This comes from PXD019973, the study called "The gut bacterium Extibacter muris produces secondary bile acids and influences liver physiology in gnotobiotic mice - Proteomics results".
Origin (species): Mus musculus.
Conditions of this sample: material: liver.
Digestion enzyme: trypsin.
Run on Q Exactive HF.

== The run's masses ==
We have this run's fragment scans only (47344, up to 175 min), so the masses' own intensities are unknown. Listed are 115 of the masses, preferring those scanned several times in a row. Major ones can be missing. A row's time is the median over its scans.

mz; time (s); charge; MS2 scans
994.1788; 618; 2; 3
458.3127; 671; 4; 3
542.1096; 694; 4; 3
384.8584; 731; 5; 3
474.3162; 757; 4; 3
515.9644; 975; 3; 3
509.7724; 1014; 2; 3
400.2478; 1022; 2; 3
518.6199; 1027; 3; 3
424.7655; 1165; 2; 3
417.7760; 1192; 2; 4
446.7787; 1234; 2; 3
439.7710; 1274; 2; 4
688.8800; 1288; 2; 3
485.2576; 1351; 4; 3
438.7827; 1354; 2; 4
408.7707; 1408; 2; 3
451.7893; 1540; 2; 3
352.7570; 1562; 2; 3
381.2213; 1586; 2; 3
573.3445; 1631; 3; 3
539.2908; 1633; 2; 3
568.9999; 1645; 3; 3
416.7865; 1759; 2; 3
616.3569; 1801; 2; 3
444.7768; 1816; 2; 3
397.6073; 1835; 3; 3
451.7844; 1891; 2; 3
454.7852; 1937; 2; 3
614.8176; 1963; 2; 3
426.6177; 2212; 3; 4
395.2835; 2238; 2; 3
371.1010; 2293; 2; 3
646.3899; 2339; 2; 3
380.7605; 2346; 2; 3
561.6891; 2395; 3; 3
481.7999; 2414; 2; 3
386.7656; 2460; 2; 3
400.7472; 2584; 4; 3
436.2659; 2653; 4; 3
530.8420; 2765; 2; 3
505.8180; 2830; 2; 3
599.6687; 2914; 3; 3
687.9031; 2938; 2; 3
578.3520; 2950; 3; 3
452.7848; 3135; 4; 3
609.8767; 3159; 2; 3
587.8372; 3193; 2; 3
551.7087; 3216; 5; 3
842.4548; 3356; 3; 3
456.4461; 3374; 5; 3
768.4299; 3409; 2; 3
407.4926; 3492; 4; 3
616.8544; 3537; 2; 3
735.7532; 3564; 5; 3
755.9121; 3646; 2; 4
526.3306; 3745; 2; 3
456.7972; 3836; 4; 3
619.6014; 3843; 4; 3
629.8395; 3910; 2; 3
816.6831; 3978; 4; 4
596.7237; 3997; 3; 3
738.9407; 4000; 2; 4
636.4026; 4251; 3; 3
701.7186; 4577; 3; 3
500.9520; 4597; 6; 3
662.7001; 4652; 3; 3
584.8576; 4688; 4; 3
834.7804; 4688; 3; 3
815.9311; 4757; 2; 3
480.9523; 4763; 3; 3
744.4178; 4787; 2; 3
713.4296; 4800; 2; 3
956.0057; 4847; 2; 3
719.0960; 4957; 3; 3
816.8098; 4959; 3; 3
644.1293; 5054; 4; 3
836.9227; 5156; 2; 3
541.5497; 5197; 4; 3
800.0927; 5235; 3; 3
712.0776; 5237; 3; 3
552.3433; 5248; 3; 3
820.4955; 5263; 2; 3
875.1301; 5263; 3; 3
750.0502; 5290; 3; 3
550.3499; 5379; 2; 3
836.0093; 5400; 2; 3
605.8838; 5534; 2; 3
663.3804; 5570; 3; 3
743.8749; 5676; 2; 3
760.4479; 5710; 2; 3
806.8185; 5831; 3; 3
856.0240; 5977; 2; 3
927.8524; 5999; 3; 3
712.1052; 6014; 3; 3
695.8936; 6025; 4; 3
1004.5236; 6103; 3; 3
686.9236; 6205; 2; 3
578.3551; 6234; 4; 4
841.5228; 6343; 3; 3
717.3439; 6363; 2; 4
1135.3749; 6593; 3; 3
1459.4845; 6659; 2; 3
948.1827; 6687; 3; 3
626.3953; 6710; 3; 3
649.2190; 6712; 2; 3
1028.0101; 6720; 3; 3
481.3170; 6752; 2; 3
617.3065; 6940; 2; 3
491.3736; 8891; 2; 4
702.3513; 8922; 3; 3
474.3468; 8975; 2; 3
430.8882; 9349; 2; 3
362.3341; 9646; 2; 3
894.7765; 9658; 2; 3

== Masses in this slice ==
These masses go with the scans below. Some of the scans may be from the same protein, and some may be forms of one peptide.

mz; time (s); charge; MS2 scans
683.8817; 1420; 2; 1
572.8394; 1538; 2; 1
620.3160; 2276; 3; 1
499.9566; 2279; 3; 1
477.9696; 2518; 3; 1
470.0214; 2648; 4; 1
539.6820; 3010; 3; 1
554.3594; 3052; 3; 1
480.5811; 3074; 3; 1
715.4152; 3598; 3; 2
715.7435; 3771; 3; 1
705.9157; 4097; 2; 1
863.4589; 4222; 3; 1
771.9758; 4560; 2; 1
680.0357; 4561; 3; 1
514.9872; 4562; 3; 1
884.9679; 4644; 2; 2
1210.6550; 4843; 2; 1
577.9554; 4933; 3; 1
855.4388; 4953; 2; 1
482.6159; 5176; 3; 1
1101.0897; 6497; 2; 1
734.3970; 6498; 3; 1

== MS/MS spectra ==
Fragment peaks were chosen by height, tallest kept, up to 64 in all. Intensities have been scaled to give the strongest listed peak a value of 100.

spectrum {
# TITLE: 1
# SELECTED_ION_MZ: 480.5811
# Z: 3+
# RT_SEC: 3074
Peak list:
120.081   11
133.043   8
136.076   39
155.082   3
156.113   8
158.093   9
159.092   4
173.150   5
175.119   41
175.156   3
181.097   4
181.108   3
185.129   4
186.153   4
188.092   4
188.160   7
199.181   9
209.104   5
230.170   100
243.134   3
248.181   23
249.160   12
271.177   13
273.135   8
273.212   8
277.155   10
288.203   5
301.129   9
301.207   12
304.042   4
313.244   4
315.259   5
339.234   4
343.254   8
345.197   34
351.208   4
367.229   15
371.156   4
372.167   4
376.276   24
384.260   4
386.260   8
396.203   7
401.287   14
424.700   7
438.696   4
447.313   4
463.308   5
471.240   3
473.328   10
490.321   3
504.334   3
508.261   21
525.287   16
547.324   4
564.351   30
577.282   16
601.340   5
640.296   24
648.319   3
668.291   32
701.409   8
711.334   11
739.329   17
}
Fragment ions: 230.170 [intact tag], 175.119 [y1], 136.076 [Y immonium], 345.197 [b1], 668.291 [b3], 564.351 [y4], 640.296 [a3], 508.261 [b2], 739.329 [b4], 401.287 [y3], 271.177 [y2-NH3], 249.160 [int. YL-CO], 711.334 [a4], 277.155 [int. YL], 158.093 [y1-NH3], 301.129 [int. HY], 133.043 [C(cam) immonium], 701.409 [y5], 273.135 [int. HY-CO], 288.203 [y2], 209.104 [int. AH], 351.208 [y5++], 372.167 [int. AHY], 384.260 [y3-NH3], 438.696 [b5++], 547.324 [y4-NH3], 181.108 [int. AH-CO]
Possible sequences: {"(+229.16)-DYC(+57.02)AHYLIR": "99%"}
Source protein: NADH dehydrogenase [ubiquinone] 1 beta subcomplex subunit 7 (Ndufb7, Q9CR61)

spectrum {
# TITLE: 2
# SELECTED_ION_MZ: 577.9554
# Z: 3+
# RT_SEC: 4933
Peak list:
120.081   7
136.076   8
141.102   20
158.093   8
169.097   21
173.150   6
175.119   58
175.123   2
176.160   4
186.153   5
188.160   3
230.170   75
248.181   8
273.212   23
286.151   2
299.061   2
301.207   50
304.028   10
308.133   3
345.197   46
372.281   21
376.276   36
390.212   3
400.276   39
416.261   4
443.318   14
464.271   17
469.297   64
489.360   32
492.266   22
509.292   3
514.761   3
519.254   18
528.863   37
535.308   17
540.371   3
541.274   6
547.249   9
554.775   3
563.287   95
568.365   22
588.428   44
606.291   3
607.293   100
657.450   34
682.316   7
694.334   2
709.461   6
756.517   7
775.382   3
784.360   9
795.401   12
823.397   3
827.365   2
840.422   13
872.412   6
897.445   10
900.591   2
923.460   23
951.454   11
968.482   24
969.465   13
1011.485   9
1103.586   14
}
Fragment ions: 607.293 [b3], 563.287 [y9++], 230.170 [intact tag], 175.119 [y1], 345.197 [b1], 492.266 [b2], 464.271 [a2], 1011.485 [y8-NH3], 547.249 [int. PAINE(+21.98)], 158.093 [y1-NH3], 136.076 [Y immonium], 120.081 [F immonium], 416.261 [y3], 554.775 [y9-NH3++], 514.761 [y8++], 775.382 [b5], 827.365 [y6-NH3], 694.334 [y11++], 286.151 [y2-NH3]
Possible sequences: {"(+229.16)-DFDPAINEYLQR with a sodium ion in place of a proton (+21.982 Da); the site is not settled": "90%"}
Source protein: Fructose-1,6-bisphosphatase 1 (Fbp1, Q9QXD6)

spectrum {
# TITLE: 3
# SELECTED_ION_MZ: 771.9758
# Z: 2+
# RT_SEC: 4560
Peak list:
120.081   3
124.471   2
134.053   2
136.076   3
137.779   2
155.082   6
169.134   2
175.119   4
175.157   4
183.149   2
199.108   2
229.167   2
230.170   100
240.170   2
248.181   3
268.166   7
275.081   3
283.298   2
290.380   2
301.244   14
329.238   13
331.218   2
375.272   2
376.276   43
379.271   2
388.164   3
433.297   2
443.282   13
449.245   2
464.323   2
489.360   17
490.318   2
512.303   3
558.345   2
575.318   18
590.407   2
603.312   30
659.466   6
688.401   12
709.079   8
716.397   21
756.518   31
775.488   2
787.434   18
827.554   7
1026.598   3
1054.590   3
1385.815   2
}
Fragment ions: 230.170 [intact tag], 376.276 [y1], 756.518 [y5], 603.312 [b3], 716.397 [b4], 787.434 [b5], 575.318 [a3], 489.360 [y2], 301.244 [a1], 443.282 [b2], 329.238 [b1], 688.401 [a4], 827.554 [y6], 268.166 [int. PGL], 155.082 [int. PG], 659.466 [y4], 1054.590 [b8], 275.081 [int. NC(+57.02)], 388.164 [int. NC(+57.02)L], 1026.598 [a8]
Possible sequences: {"(+229.16)-VNC(+57.02)LAPGLIK(+229.16)": "99%"}
Source protein: Dehydrogenase/reductase SDR family member 4 (Dhrs4, Q99LB2)

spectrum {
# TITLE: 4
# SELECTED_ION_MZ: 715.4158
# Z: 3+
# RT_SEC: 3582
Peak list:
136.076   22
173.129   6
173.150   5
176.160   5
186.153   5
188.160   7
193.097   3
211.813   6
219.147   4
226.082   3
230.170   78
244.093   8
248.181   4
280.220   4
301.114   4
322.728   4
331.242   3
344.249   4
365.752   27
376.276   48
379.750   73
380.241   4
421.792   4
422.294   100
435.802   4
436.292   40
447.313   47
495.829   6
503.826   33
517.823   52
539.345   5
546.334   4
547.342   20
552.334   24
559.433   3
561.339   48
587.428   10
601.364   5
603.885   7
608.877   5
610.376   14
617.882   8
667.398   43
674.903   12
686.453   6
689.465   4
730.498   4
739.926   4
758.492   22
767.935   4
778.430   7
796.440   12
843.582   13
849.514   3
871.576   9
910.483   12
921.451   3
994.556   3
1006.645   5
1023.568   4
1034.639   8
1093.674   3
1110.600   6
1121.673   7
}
Fragment ions: 230.170 [intact tag], 379.750 [b3++], 517.823 [b5++], 376.276 [y1], 561.339 [b6++], 447.313 [y2], 667.398 [y4], 436.292 [b4++], 552.334 [b6-H2O++], 136.076 [Y immonium], 758.492 [b3], 610.376 [y3], 843.582 [a4], 674.903 [b8++], 910.483 [y6], 796.440 [y5], 587.428 [b1], 871.576 [b4], 617.882 [b7++], 1034.639 [b5], 244.093 [int. NE], 1121.673 [b6], 778.430 [y5-H2O], 1110.600 [y8], 608.877 [b7-H2O++], 1006.645 [a5], 301.114 [int. NEG], 1023.568 [y7], 730.498 [a3], 767.935 [b10++], 322.728 [b2++], 226.082 [int. NE-H2O], 559.433 [a1], 1093.674 [a6]
Possible sequences: {"(+229.16)-K(+229.16)GNIYSLNEGYAK(+229.16)": "99%"}
Source protein: Fructose-1,6-bisphosphatase 1 (Fbp1, Q9QXD6)

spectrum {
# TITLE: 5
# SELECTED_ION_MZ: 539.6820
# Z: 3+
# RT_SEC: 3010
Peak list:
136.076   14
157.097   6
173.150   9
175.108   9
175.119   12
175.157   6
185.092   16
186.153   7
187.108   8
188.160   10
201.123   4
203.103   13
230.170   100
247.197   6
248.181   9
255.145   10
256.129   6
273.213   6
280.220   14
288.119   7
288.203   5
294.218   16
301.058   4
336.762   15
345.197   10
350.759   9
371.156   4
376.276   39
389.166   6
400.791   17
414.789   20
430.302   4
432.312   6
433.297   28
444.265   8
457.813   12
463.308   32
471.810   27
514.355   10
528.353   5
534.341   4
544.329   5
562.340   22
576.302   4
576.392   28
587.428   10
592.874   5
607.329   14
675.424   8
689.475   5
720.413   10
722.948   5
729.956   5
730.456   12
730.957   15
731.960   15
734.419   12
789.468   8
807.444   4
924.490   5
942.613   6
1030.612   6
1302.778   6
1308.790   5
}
Fragment ions: 230.170 [intact tag], 376.276 [y1], 433.297 [y2], 471.810 [b4++], 562.340 [y3], 414.789 [b3++], 294.218 [b1++], 587.428 [b1], 350.759 [b2++], 789.468 [y5], 675.424 [y4], 942.613 [b4], 1030.612 [y7], 592.874 [b6++], 544.329 [y3-H2O], 528.353 [b5++]
Possible sequences: {"(+229.16)-K(+229.16)LQNLEGK(+229.16)": "99%"}
Source protein: ADP-ribosylation factor GTPase-activating protein 2 (Arfgap2, Q99K28)

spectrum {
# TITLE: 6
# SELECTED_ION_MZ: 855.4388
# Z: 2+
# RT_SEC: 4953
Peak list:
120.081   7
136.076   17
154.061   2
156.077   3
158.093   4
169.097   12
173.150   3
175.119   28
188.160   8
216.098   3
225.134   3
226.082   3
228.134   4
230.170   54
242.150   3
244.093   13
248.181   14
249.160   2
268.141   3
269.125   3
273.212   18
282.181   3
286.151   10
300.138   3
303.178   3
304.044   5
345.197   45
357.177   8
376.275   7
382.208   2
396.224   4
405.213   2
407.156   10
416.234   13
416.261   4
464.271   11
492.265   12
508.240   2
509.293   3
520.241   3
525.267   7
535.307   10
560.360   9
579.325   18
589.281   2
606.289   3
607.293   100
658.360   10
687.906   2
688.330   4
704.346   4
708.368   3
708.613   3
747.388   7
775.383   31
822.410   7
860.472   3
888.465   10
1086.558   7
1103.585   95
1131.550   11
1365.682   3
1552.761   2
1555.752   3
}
Compared with scan 2, this peptide measures about 21.98 Da lighter. Recurring here: scan 2's b1, b2, b3, b5, y1 and y3.
Fragment ions: 607.293 [b3], 1103.585 [y9], 230.170 [intact tag], 345.197 [b1], 775.383 [b5], 175.119 [y1], 579.325 [y4], 136.076 [Y immonium], 244.093 [int. NE], 492.265 [b2], 169.097 [int. PA], 464.271 [a2], 1131.550 [b8], 888.465 [b6], 407.156 [int. NEY], 286.151 [y2-NH3], 357.177 [int. INE], 120.081 [F immonium], 747.388 [a5], 525.267 [int. PAINE], 1086.558 [y9-NH3], 822.410 [y6], 416.261 [y3], 158.093 [y1-NH3], 396.224 [int. PAIN], 688.330 [int. PAINEY], 228.134 [int. IN], 704.346 [b4], 303.178 [y2], 242.150 [int. LQ], 216.098 [int. NE-CO], 282.181 [int. PAI], 1365.682 [y11], 860.472 [a6], 708.368 [y5], 520.241 [int. INEY], 226.082 [int. NE-H2O], 405.213 [int. YLQ], 589.281 [b3-H2O]
Possible sequences: {"(+229.16)-DFDPAINEYLQR": "99%"}
Source protein: Fructose-1,6-bisphosphatase 1 (Fbp1, Q9QXD6)

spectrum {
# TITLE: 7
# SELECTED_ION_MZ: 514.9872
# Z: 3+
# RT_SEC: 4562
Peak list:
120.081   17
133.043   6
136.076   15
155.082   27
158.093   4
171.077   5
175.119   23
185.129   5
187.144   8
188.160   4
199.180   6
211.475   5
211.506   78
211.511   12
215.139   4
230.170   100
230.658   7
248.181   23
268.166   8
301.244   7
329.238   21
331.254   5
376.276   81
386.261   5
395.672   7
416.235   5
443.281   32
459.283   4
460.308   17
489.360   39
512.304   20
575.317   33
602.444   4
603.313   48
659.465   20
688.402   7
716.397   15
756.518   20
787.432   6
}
The same neutral mass as scan 3, in a different charge state and at about the same time. Shared peaks include scan 3's b2, b3, b4, b5, y1, y2, y4 and y5.
Fragment ions: 230.170 [intact tag], 376.276 [y1], 603.313 [b3], 489.360 [y2], 575.317 [a3], 443.281 [b2], 155.082 [int. PG], 329.238 [b1], 756.518 [y5], 659.465 [y4], 716.397 [b4], 268.166 [int. PGL], 688.402 [a4], 301.244 [a1], 787.432 [b5], 133.043 [C(cam) immonium], 185.129 [int. LA], 602.444 [y3]
Possible sequences: {"(+229.16)-VNC(+57.02)LAPGLIK(+229.16)": "99%"}
Source protein: Dehydrogenase/reductase SDR family member 4 (Dhrs4, Q99LB2)

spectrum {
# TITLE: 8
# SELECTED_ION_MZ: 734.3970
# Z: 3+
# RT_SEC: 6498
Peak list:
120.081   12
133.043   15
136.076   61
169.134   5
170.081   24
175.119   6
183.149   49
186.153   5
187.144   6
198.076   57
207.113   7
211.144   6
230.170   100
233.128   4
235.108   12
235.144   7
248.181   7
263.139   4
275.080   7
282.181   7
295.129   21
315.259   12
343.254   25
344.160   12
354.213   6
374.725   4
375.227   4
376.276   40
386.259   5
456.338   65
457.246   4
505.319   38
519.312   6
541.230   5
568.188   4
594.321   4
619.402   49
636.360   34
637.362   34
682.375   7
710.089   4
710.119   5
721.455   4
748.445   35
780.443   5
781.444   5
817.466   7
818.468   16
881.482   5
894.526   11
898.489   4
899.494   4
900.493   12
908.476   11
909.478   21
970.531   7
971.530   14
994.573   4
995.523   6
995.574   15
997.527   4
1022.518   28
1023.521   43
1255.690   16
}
Fragment ions: 230.170 [intact tag], 456.338 [b2], 136.076 [Y immonium], 619.402 [b3], 376.276 [y1], 505.319 [y2], 748.445 [b4], 636.360 [y3], 1022.518 [b6], 343.254 [b1], 133.043 [C(cam) immonium], 315.259 [a1], 908.476 [b5], 282.181 [int. PIA], 899.494 [y5 isotope], 898.489 [y5]
Possible sequences: {"(+229.16)-LLYEC(+57.02)NPIAYVMEK(+229.16)": "99%"}
Source protein: Fructose-1,6-bisphosphatase 1 (Fbp1, Q9QXD6)

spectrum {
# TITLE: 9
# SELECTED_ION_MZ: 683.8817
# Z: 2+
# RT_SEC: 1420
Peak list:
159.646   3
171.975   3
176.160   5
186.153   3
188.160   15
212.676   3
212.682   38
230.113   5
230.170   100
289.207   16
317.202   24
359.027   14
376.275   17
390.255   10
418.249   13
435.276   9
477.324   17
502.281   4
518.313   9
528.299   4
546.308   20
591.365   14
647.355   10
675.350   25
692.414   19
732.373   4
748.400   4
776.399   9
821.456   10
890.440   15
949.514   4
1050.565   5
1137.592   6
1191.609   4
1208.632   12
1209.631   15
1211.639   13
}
Fragment ions: 230.170 [intact tag], 675.350 [b4], 317.202 [b1], 546.308 [b3], 692.414 [y4], 376.275 [y1], 477.324 [y2], 289.207 [a1], 890.440 [b6], 591.365 [y3], 418.249 [b2], 647.355 [a4], 821.456 [y5], 390.255 [a2], 518.313 [a3], 776.399 [b5], 230.113 [int. TQ], 1050.565 [y7], 748.400 [a5], 528.299 [b3-H2O], 949.514 [y6]
Possible sequences: {"(+229.16)-STQETNTK(+229.16)": "99%"}
Source protein: Nucleolysin TIAR (Tial1, P70318)

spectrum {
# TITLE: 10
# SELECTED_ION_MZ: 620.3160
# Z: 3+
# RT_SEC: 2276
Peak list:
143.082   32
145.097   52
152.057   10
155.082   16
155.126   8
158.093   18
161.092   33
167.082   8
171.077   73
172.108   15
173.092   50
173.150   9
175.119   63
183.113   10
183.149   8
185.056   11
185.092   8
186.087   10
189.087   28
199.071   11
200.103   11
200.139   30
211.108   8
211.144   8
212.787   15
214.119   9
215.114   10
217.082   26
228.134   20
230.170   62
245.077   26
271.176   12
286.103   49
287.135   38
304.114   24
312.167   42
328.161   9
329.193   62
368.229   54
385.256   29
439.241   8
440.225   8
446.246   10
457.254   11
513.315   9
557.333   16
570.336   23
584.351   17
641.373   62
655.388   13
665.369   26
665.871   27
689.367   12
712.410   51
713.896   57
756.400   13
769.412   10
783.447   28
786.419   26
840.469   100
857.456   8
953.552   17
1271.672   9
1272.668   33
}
Fragment ions: 171.077 [b2-H2O], 175.119 [y1], 230.170 [intact tag], 641.373 [y6], 329.193 [y3], 713.896 [y11++], 286.103 [b3-H2O], 312.167 [y3-NH3], 161.092 [a2], 189.087 [b2], 665.871 [y10++ isotope], 786.419 [int. PSEK(+229.16)D], 665.369 [y10++], 304.114 [b3], 570.336 [y5], 158.093 [y1-NH3], 557.333 [y8++], 756.400 [y7], 689.367 [int. SEK(+229.16)D], 457.254 [y4], 769.412 [y12-H2O++], 215.114 [y2-NH3], 439.241 [y4-H2O], 857.456 [int. PSEK(+229.16)DA], 440.225 [y4-NH3]
Possible sequences: {"STDEPSEK(+229.16)DALQPGR": "99%"}
Source protein: Fructose-1,6-bisphosphatase 1 (Fbp1, Q9QXD6)

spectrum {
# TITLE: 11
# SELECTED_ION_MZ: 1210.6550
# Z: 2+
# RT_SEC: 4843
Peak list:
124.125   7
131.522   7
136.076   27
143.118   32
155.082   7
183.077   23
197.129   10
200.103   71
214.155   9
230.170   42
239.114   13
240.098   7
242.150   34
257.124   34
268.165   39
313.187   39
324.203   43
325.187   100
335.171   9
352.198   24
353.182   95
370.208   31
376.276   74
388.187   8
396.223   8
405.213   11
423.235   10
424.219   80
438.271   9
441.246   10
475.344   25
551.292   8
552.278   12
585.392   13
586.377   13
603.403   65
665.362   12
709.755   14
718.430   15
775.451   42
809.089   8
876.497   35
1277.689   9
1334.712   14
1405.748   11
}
Fragment ions: 353.182 [b4-NH3], 424.219 [b5-NH3], 376.276 [y1], 200.103 [b2], 603.403 [y3], 775.451 [y5], 230.170 [intact tag], 313.187 [int. IAQ], 876.497 [y6], 242.150 [int. QL], 257.124 [b3], 370.208 [b4], 136.076 [Y immonium], 475.344 [y2], 352.198 [b4-H2O], 183.077 [b2-NH3], 718.430 [y4], 1334.712 [y11], 585.392 [y3-H2O], 239.114 [b3-H2O], 586.377 [y3-NH3], 552.278 [b6-NH3], 665.362 [b7-NH3], 1405.748 [y12], 405.213 [int. QLY], 441.246 [b5], 423.235 [b5-H2O], 1277.689 [y10], 214.155 [int. QL-CO], 551.292 [b6-H2O], 240.098 [b3-NH3]
Possible sequences: {"QAGIAQLYGIAGSTNVTGDQVK(+229.16)": "99%"}
Source protein: Fructose-1,6-bisphosphatase 1 (Fbp1, Q9QXD6)

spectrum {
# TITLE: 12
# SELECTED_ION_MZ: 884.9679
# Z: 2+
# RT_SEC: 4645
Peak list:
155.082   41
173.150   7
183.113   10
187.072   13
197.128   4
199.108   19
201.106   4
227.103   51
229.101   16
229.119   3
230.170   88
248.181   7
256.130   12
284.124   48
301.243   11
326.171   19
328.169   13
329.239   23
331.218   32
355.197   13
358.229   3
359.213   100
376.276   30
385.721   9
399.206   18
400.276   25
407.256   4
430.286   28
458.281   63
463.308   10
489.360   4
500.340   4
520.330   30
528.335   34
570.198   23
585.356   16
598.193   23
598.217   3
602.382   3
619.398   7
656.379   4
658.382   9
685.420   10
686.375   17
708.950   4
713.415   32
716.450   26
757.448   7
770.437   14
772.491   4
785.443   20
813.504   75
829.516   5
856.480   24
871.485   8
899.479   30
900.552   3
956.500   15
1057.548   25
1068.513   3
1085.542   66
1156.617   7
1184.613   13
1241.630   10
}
Fragment ions: 230.170 [intact tag], 1085.542 [b9], 284.124 [int. GPE], 528.335 [b3], 713.415 [b5], 899.479 [b7], 1057.548 [a9], 400.276 [b2], 329.239 [b1], 326.171 [int. PEV], 585.356 [b4], 956.500 [b8], 770.437 [b6], 1184.613 [b10], 301.243 [a1], 685.420 [a5], 1241.630 [b11], 871.485 [a7], 1156.617 [a10], 500.340 [a3], 1068.513 [b9-NH3]
Possible sequences: {"(+229.16)-VAQGQGEGEVGPEVAL": "99%"}
Source protein: NADH dehydrogenase [ubiquinone] 1 beta subcomplex subunit 7 (Ndufb7, Q9CR61)

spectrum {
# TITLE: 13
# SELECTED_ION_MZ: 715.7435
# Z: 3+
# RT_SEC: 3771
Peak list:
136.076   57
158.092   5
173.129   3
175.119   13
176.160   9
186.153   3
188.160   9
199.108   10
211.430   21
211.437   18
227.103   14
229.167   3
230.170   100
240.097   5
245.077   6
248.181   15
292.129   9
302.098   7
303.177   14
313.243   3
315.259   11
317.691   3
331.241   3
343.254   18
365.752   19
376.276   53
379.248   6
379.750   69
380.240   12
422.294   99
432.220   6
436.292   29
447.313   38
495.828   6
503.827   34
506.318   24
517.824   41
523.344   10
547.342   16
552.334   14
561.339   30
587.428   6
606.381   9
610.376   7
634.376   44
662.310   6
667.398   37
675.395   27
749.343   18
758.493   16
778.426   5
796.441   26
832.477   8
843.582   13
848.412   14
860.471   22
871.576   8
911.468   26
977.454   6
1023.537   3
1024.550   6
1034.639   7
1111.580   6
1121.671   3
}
Relative to scan 4, this peptide measures about 0.98 Da heavier. Recurring here: that scan's b5++, b6, b6++, y1, y2, y3, y4 and y5. Shifted by that mass, divided by the ion's charge: that scan's b8++ to 675.395, y6 to 911.468, y7 to 1024.550, y8 to 1111.580.
Fragment ions: 230.170 [intact tag], 379.750 [b3++], 136.076 [Y immonium], 376.276 [y1], 517.824 [b5++], 447.313 [y2], 667.398 [y4], 561.339 [b6++], 436.292 [b4++], 675.395 [b8++], 796.441 [y5], 911.468 [y6], 758.493 [b3], 552.334 [b6-H2O++], 843.582 [a4], 292.129 [int. GYA], 871.576 [b4], 610.376 [y3], 1034.639 [b5], 302.098 [int. N(+0.98)EG], 245.077 [int. N(+0.98)E], 587.428 [b1], 1024.550 [y7], 1111.580 [y8], 778.426 [y5-H2O], 1121.671 [b6]
Possible sequences: {"(+229.16)-K(+229.16)GNIYSLN(+0.98)EGYAK(+229.16)": "99%"}
Source protein: Fructose-1,6-bisphosphatase 1 (Fbp1, Q9QXD6)

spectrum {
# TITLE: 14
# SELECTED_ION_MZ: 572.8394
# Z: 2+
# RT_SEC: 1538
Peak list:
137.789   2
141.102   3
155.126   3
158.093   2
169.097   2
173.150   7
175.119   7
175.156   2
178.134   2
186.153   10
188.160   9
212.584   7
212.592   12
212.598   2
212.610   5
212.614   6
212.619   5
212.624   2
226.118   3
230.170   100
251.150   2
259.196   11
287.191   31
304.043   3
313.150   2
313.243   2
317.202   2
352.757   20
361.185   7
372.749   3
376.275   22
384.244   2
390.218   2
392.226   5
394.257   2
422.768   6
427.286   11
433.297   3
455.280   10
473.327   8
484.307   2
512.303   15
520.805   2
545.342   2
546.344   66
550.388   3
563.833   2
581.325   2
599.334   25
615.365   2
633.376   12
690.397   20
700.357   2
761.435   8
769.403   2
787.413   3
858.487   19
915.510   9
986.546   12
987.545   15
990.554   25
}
Fragment ions: 230.170 [intact tag], 287.191 [b1], 376.275 [y1], 858.487 [y6], 512.303 [b4], 633.376 [y3], 259.196 [a1], 761.435 [y5], 226.118 [int. PGA], 769.403 [b6], 384.244 [b2], 484.307 [a4], 615.365 [y3-H2O], 563.833 [prec-H2O++]
Possible sequences: {"(+229.16)-GPGAQEK(+229.16)": "70%", "(+229.16)-GPAGQEK(+229.16)": "15%"}
The peaks leave doubt about the order of one residue pair.
Source protein: Potassium voltage-gated channel subfamily B member 1 (Kcnb1, Q03717), if the peptide is right

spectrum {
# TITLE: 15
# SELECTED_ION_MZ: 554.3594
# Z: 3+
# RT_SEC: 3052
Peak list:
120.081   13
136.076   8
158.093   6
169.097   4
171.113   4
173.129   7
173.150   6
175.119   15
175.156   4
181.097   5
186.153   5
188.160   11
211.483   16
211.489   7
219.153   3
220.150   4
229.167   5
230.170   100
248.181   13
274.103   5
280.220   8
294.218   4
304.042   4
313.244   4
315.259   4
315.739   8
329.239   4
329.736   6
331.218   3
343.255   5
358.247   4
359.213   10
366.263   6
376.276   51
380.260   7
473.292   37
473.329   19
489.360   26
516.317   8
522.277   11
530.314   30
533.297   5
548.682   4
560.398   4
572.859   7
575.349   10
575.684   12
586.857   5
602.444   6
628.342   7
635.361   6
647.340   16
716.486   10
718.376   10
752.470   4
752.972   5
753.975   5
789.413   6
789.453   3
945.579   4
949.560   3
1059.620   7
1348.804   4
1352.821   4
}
Fragment ions: 230.170 [intact tag], 376.276 [y1], 473.292 [b5++], 530.314 [b6++], 489.360 [y2], 716.486 [y4], 380.260 [b3++], 1059.620 [b6], 329.736 [b2++], 602.444 [y3], 586.857 [b7++], 945.579 [b5], 294.218 [b1++], 548.682 [prec-NH3+++]
Possible sequences: {"(+229.16)-K(+229.16)ATADNLIK(+229.16)": "99%"}
Source protein: Enoyl-CoA delta isomerase 1, mitochondrial (Eci1, P42125)

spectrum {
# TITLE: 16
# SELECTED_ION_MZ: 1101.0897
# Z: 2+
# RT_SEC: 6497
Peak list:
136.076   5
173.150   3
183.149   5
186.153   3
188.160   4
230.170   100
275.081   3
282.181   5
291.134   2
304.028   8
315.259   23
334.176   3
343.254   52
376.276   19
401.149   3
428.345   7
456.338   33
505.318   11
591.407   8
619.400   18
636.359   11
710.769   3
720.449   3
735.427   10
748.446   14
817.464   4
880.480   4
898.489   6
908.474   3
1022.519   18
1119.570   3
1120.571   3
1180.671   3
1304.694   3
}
Same neutral mass as scan 8, in a different charge state and at about the same time. Shared peaks include that scan's b3, b4, b5, b6, y1, y2, y3 and y5.
Fragment ions: 230.170 [intact tag], 343.254 [b1], 456.338 [b2], 315.259 [a1], 376.276 [y1], 619.400 [b3], 1022.519 [b6], 748.446 [b4], 505.318 [y2], 636.359 [y3], 735.427 [y4], 591.407 [a3], 428.345 [a2], 898.489 [y5], 282.181 [int. PIA], 136.076 [Y immonium], 880.480 [y5-H2O], 908.474 [b5], 334.176 [int. AYV], 1120.571 [b7 isotope], 1119.570 [b7], 720.449 [a4], 275.081 [int. C(+57.02)N]
Possible sequences: {"(+229.16)-LLYEC(+57.02)NPIAYVMEK(+229.16)": "99%"}
Source protein: Fructose-1,6-bisphosphatase 1 (Fbp1, Q9QXD6)

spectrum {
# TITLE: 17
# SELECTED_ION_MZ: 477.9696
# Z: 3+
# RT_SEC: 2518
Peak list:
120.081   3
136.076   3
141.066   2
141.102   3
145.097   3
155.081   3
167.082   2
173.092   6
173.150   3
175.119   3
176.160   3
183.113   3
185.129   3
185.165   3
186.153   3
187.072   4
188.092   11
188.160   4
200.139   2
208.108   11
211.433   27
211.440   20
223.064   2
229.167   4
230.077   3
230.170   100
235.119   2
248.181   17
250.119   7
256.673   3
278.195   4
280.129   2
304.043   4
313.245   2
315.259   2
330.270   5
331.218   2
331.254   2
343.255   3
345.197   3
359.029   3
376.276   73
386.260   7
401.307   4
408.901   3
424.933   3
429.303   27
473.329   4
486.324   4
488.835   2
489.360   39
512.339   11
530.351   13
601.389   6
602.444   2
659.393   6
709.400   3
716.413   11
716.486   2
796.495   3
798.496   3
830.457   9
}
Relative to scan 15, the neutral mass is about 229.17 Da lighter. Shared peaks include that scan's y1, y2, y3 and y4. Moved by the same mass: that scan's b5 to 716.413, b6 to 830.457.
Fragment ions: 230.170 [intact tag], 376.276 [y1], 489.360 [y2], 429.303 [b2], 530.351 [b3], 512.339 [b3-H2O], 716.413 [b5], 830.457 [b6], 601.389 [b4], 330.270 [a1], 401.307 [a2], 256.673 [b3-H2O++], 602.444 [y3], 716.486 [y4]
Possible sequences: {"K(+229.16)ATADNLIK(+229.16)": "95%"}
Source protein: Enoyl-CoA delta isomerase 1, mitochondrial (Eci1, P42125)

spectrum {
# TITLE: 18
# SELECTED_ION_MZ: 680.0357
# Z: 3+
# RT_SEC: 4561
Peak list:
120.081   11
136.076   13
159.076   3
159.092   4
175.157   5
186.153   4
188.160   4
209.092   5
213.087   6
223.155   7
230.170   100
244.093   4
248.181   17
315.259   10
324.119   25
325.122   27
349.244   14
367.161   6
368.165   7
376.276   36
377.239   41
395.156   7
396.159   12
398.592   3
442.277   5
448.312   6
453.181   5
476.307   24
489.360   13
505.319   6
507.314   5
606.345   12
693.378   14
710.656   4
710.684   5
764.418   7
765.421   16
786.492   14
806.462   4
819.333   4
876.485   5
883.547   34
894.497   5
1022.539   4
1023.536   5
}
Fragment ions: 230.170 [intact tag], 376.276 [y1], 883.547 [y6], 786.492 [y5], 442.277 [y6++], 159.092 [W immonium]
Possible sequences: {"(+229.16)-DTWPPAC(+57.02)PPLEPAK(+229.16) as its M+1 isotope": "50%"}
Source protein: Sulfhydryl oxidase 1 (Qsox1, Q8BND5), if the peptide is right

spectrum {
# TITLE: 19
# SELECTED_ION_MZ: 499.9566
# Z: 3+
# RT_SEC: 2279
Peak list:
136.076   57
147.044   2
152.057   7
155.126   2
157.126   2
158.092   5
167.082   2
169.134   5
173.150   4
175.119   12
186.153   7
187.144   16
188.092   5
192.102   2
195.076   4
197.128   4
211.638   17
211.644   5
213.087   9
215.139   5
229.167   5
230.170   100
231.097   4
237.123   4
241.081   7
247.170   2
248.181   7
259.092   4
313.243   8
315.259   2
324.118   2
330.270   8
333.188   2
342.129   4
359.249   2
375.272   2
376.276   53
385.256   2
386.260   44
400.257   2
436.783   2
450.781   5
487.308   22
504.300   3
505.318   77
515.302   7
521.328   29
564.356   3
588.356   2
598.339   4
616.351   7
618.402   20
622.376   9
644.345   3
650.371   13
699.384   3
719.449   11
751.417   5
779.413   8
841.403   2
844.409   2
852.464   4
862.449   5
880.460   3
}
Fragment ions: 230.170 [intact tag], 505.318 [y2], 136.076 [Y immonium], 376.276 [y1], 521.328 [b2], 487.308 [y2-H2O], 618.402 [y3], 187.144 [int. TI-CO], 650.371 [b3], 719.449 [y4], 622.376 [a3], 213.087 [int. ET-H2O], 779.413 [b4], 616.351 [int. K(+229.16)EE], 241.081 [int. EE-H2O], 751.417 [a4], 862.449 [b5-H2O], 215.139 [int. TI], 852.464 [a5], 259.092 [int. EE], 598.339 [int. K(+229.16)EE-H2O], 197.128 [int. TI-H2O], 231.097 [int. ET], 880.460 [b5], 504.300 [b2-NH3], 359.249 [y1-NH3]
Possible sequences: {"YK(+229.16)EETIEK(+229.16)": "99%"}
Source protein: Large ribosomal subunit protein uL24 (Rpl26, P61255)

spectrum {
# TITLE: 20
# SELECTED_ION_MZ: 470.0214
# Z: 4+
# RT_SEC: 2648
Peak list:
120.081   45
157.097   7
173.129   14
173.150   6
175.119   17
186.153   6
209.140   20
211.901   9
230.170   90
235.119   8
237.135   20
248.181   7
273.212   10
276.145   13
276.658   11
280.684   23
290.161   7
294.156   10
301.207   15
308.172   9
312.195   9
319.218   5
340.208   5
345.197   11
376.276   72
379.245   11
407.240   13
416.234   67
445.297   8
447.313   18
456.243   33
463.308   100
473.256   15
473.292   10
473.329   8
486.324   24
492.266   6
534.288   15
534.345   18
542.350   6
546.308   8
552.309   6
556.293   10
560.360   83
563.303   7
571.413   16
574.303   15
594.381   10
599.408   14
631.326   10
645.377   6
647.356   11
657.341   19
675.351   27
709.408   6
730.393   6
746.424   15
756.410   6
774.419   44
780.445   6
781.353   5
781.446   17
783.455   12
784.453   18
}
Fragment ions: 463.308 [y2], 230.170 [intact tag], 560.360 [y3], 376.276 [y1], 416.234 [b2], 774.419 [b6], 456.243 [b7++], 675.351 [b5], 280.684 [y3++], 237.135 [int. VH], 209.140 [int. VH-CO], 657.341 [b5-H2O], 534.288 [b9++], 301.207 [b1], 746.424 [a6], 574.303 [b4], 473.256 [b3], 407.240 [int. HVGI], 647.356 [a5], 294.156 [int. HVG], 556.293 [b4-H2O], 273.212 [a1], 308.172 [int. GIH], 235.119 [int. HP], 445.297 [y2-H2O], 546.308 [a4], 157.097 [int. VG], 756.410 [b6-H2O], 542.350 [y3-H2O], 340.208 [y4-H2O++]
Possible sequences: {"(+229.16)-AN(+0.98)GTTVHVGIHPSK(+229.16)": "99%"}
Source protein: Large ribosomal subunit protein uL24 (Rpl26, P61255)

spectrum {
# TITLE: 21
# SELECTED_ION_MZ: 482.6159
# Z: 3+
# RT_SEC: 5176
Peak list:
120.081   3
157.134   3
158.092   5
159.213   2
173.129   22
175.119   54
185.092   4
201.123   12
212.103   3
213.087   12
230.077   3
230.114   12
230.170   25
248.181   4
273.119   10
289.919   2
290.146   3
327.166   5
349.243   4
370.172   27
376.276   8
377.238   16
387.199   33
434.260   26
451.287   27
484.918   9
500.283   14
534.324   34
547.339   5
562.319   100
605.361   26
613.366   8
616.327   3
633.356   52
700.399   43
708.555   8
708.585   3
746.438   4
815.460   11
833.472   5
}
Fragment ions: 562.319 [b3], 175.119 [y1], 633.356 [b4], 700.399 [y6], 534.324 [a3], 387.199 [y3], 370.172 [y3-NH3], 605.361 [a4], 434.260 [b2], 230.170 [intact tag], 173.129 [int. IS-CO], 377.238 [b1], 500.283 [y4], 213.087 [int. PD], 201.123 [int. IS], 815.460 [b6-H2O], 273.119 [y2-NH3], 613.366 [y5], 158.092 [y1-NH3], 833.472 [b6], 349.243 [a1], 185.092 [int. PD-CO], 746.438 [b5], 120.081 [F immonium], 616.327 [b4-NH3], 290.146 [y2]
Possible sequences: {"(+229.16)-FGQAISLLPDR": "99%"}
Source protein: Tetratricopeptide repeat protein 36 (Ttc36, Q8VBW8)

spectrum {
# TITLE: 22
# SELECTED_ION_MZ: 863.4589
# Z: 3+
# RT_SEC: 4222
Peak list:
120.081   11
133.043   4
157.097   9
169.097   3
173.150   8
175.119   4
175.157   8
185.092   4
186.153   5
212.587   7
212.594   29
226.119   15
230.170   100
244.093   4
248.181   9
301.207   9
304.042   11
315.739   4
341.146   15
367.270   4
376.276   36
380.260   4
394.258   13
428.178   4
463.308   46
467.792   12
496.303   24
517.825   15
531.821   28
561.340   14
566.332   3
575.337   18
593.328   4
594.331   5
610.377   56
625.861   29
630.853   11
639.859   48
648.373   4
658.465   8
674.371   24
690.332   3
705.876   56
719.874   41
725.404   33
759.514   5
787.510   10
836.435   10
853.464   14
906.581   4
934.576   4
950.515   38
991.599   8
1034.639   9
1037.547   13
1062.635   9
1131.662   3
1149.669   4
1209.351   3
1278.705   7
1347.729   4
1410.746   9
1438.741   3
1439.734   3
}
Fragment ions: 230.170 [intact tag], 610.377 [y3], 639.859 [b8++], 463.308 [y2], 719.874 [b9++], 950.515 [y6], 376.276 [y1], 725.404 [y4], 531.821 [b6++], 496.303 [b5++], 575.337 [b7++], 341.146 [int. PQD], 226.119 [int. PQ], 853.464 [y5], 394.258 [b3++], 1037.547 [y7], 467.792 [b4++], 630.853 [b8-H2O++], 120.081 [F immonium], 787.510 [b3], 836.435 [y5-NH3], 157.097 [int. SP-CO], 1034.639 [a6], 301.207 [b1], 1062.635 [b6], 1410.746 [a9], 658.465 [b2], 991.599 [b5], 1278.705 [b8], 759.514 [a3], 934.576 [b4], 906.581 [a4], 244.093 [int. QD], 133.043 [C(cam) immonium], 428.178 [int. SPQD], 185.092 [int. SP], 1149.669 [b7], 566.332 [b7-H2O++], 1131.662 [b7-H2O], 1439.734 [b9 isotope], 1438.741 [b9]
Possible sequences: {"(+229.16)-AK(+229.16)EFGASEC(+57.02)ISPQDFSK(+229.16)": "99%"}
Source protein: Alcohol dehydrogenase class-3 (Adh5, P28474)

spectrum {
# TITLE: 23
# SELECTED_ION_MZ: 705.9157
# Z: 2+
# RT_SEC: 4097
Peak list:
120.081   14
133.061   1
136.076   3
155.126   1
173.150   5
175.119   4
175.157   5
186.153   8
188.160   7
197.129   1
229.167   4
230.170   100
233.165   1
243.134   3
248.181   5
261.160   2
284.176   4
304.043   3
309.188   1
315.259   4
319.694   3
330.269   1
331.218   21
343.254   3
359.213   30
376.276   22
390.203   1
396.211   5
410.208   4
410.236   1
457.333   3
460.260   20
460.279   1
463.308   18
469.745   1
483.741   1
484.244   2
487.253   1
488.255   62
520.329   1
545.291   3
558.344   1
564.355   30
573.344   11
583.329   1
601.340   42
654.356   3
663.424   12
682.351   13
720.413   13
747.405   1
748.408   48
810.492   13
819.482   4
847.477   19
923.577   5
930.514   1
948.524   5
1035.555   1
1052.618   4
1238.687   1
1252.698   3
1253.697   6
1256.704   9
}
Fragment ions: 230.170 [intact tag], 488.255 [b2], 748.408 [b4], 601.340 [b3], 359.213 [b1], 564.355 [y3], 376.276 [y1], 331.218 [a1], 460.260 [a2], 847.477 [b5], 463.308 [y2], 120.081 [F immonium], 810.492 [y5], 720.413 [a4], 663.424 [y4], 573.344 [a3], 948.524 [b6], 923.577 [y6], 819.482 [a5], 1052.618 [y7], 243.134 [int. EL], 261.160 [int. LF], 233.165 [int. LF-CO], 930.514 [b6-H2O], 1035.555 [b7], 390.203 [int. ELF], 583.329 [b3-H2O]
Possible sequences: {"(+229.16)-EELFVTSK(+229.16)": "99%"}
Source protein: Aldo-keto reductase family 1 member A1 (Akr1a1, Q9JII6)

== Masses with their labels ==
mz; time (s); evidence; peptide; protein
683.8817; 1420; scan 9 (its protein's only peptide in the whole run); (+229.16)-STQETNTK(+229.16); Tial1 (rests on one peptide)
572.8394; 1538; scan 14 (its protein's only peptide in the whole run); (+229.16)-GPGAQEK(+229.16) (uncertain); Kcnb1, if the peptide is right (rests on one peptide)
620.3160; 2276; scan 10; STDEPSEK(+229.16)DALQPGR; Fbp1
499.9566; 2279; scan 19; YK(+229.16)EETIEK(+229.16); Rpl26
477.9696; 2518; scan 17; K(+229.16)ATADNLIK(+229.16); Eci1
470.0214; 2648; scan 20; (+229.16)-AN(+0.98)GTTVHVGIHPSK(+229.16); Rpl26
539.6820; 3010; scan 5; (+229.16)-K(+229.16)LQNLEGK(+229.16); Arfgap2
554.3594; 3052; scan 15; (+229.16)-K(+229.16)ATADNLIK(+229.16); Eci1
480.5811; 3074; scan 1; (+229.16)-DYC(+57.02)AHYLIR; Ndufb7
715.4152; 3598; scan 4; (+229.16)-K(+229.16)GNIYSLNEGYAK(+229.16); Fbp1
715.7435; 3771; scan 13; (+229.16)-K(+229.16)GNIYSLN(+0.98)EGYAK(+229.16); Fbp1
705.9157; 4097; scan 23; (+229.16)-EELFVTSK(+229.16); Akr1a1
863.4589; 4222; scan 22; (+229.16)-AK(+229.16)EFGASEC(+57.02)ISPQDFSK(+229.16); Adh5
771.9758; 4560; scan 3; (+229.16)-VNC(+57.02)LAPGLIK(+229.16); Dhrs4
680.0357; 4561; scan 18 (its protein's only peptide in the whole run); (+229.16)-DTWPPAC(+57.02)PPLEPAK(+229.16) as its M+1 isotope (uncertain); Qsox1, if the peptide is right (rests on one peptide)
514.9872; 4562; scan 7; (+229.16)-VNC(+57.02)LAPGLIK(+229.16); Dhrs4
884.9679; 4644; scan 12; (+229.16)-VAQGQGEGEVGPEVAL; Ndufb7
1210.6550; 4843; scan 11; QAGIAQLYGIAGSTNVTGDQVK(+229.16); Fbp1
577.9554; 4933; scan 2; (+229.16)-DFDPAINEYLQR with a sodium ion in place of a proton (+21.982 Da) (unlocalised); Fbp1
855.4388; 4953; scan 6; (+229.16)-DFDPAINEYLQR; Fbp1
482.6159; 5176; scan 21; (+229.16)-FGQAISLLPDR; Ttc36
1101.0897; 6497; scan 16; (+229.16)-LLYEC(+57.02)NPIAYVMEK(+229.16); Fbp1
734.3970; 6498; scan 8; (+229.16)-LLYEC(+57.02)NPIAYVMEK(+229.16); Fbp1

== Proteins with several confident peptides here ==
- Scans 1 and 12: 2 peptides of NADH dehydrogenase [ubiquinone] 1 beta subcomplex subunit 7 (Ndufb7, Q9CR61). These scans cover residues 57-65 and 122-137 of its 137 residues.
- Scans 2, 4, 6, 8, 10, 11, 13 and 16: 5 peptides of Fructose-1,6-bisphosphatase 1 (Fbp1, Q9QXD6). These scans cover residues 51-72, 144-158, 206-230 and 278-291 of its 338 residues.
- Scans 19 and 20: 2 peptides of Large ribosomal subunit protein uL24 (Rpl26, P61255). These scans cover residues 90-103 and 135-142 of its 145 residues.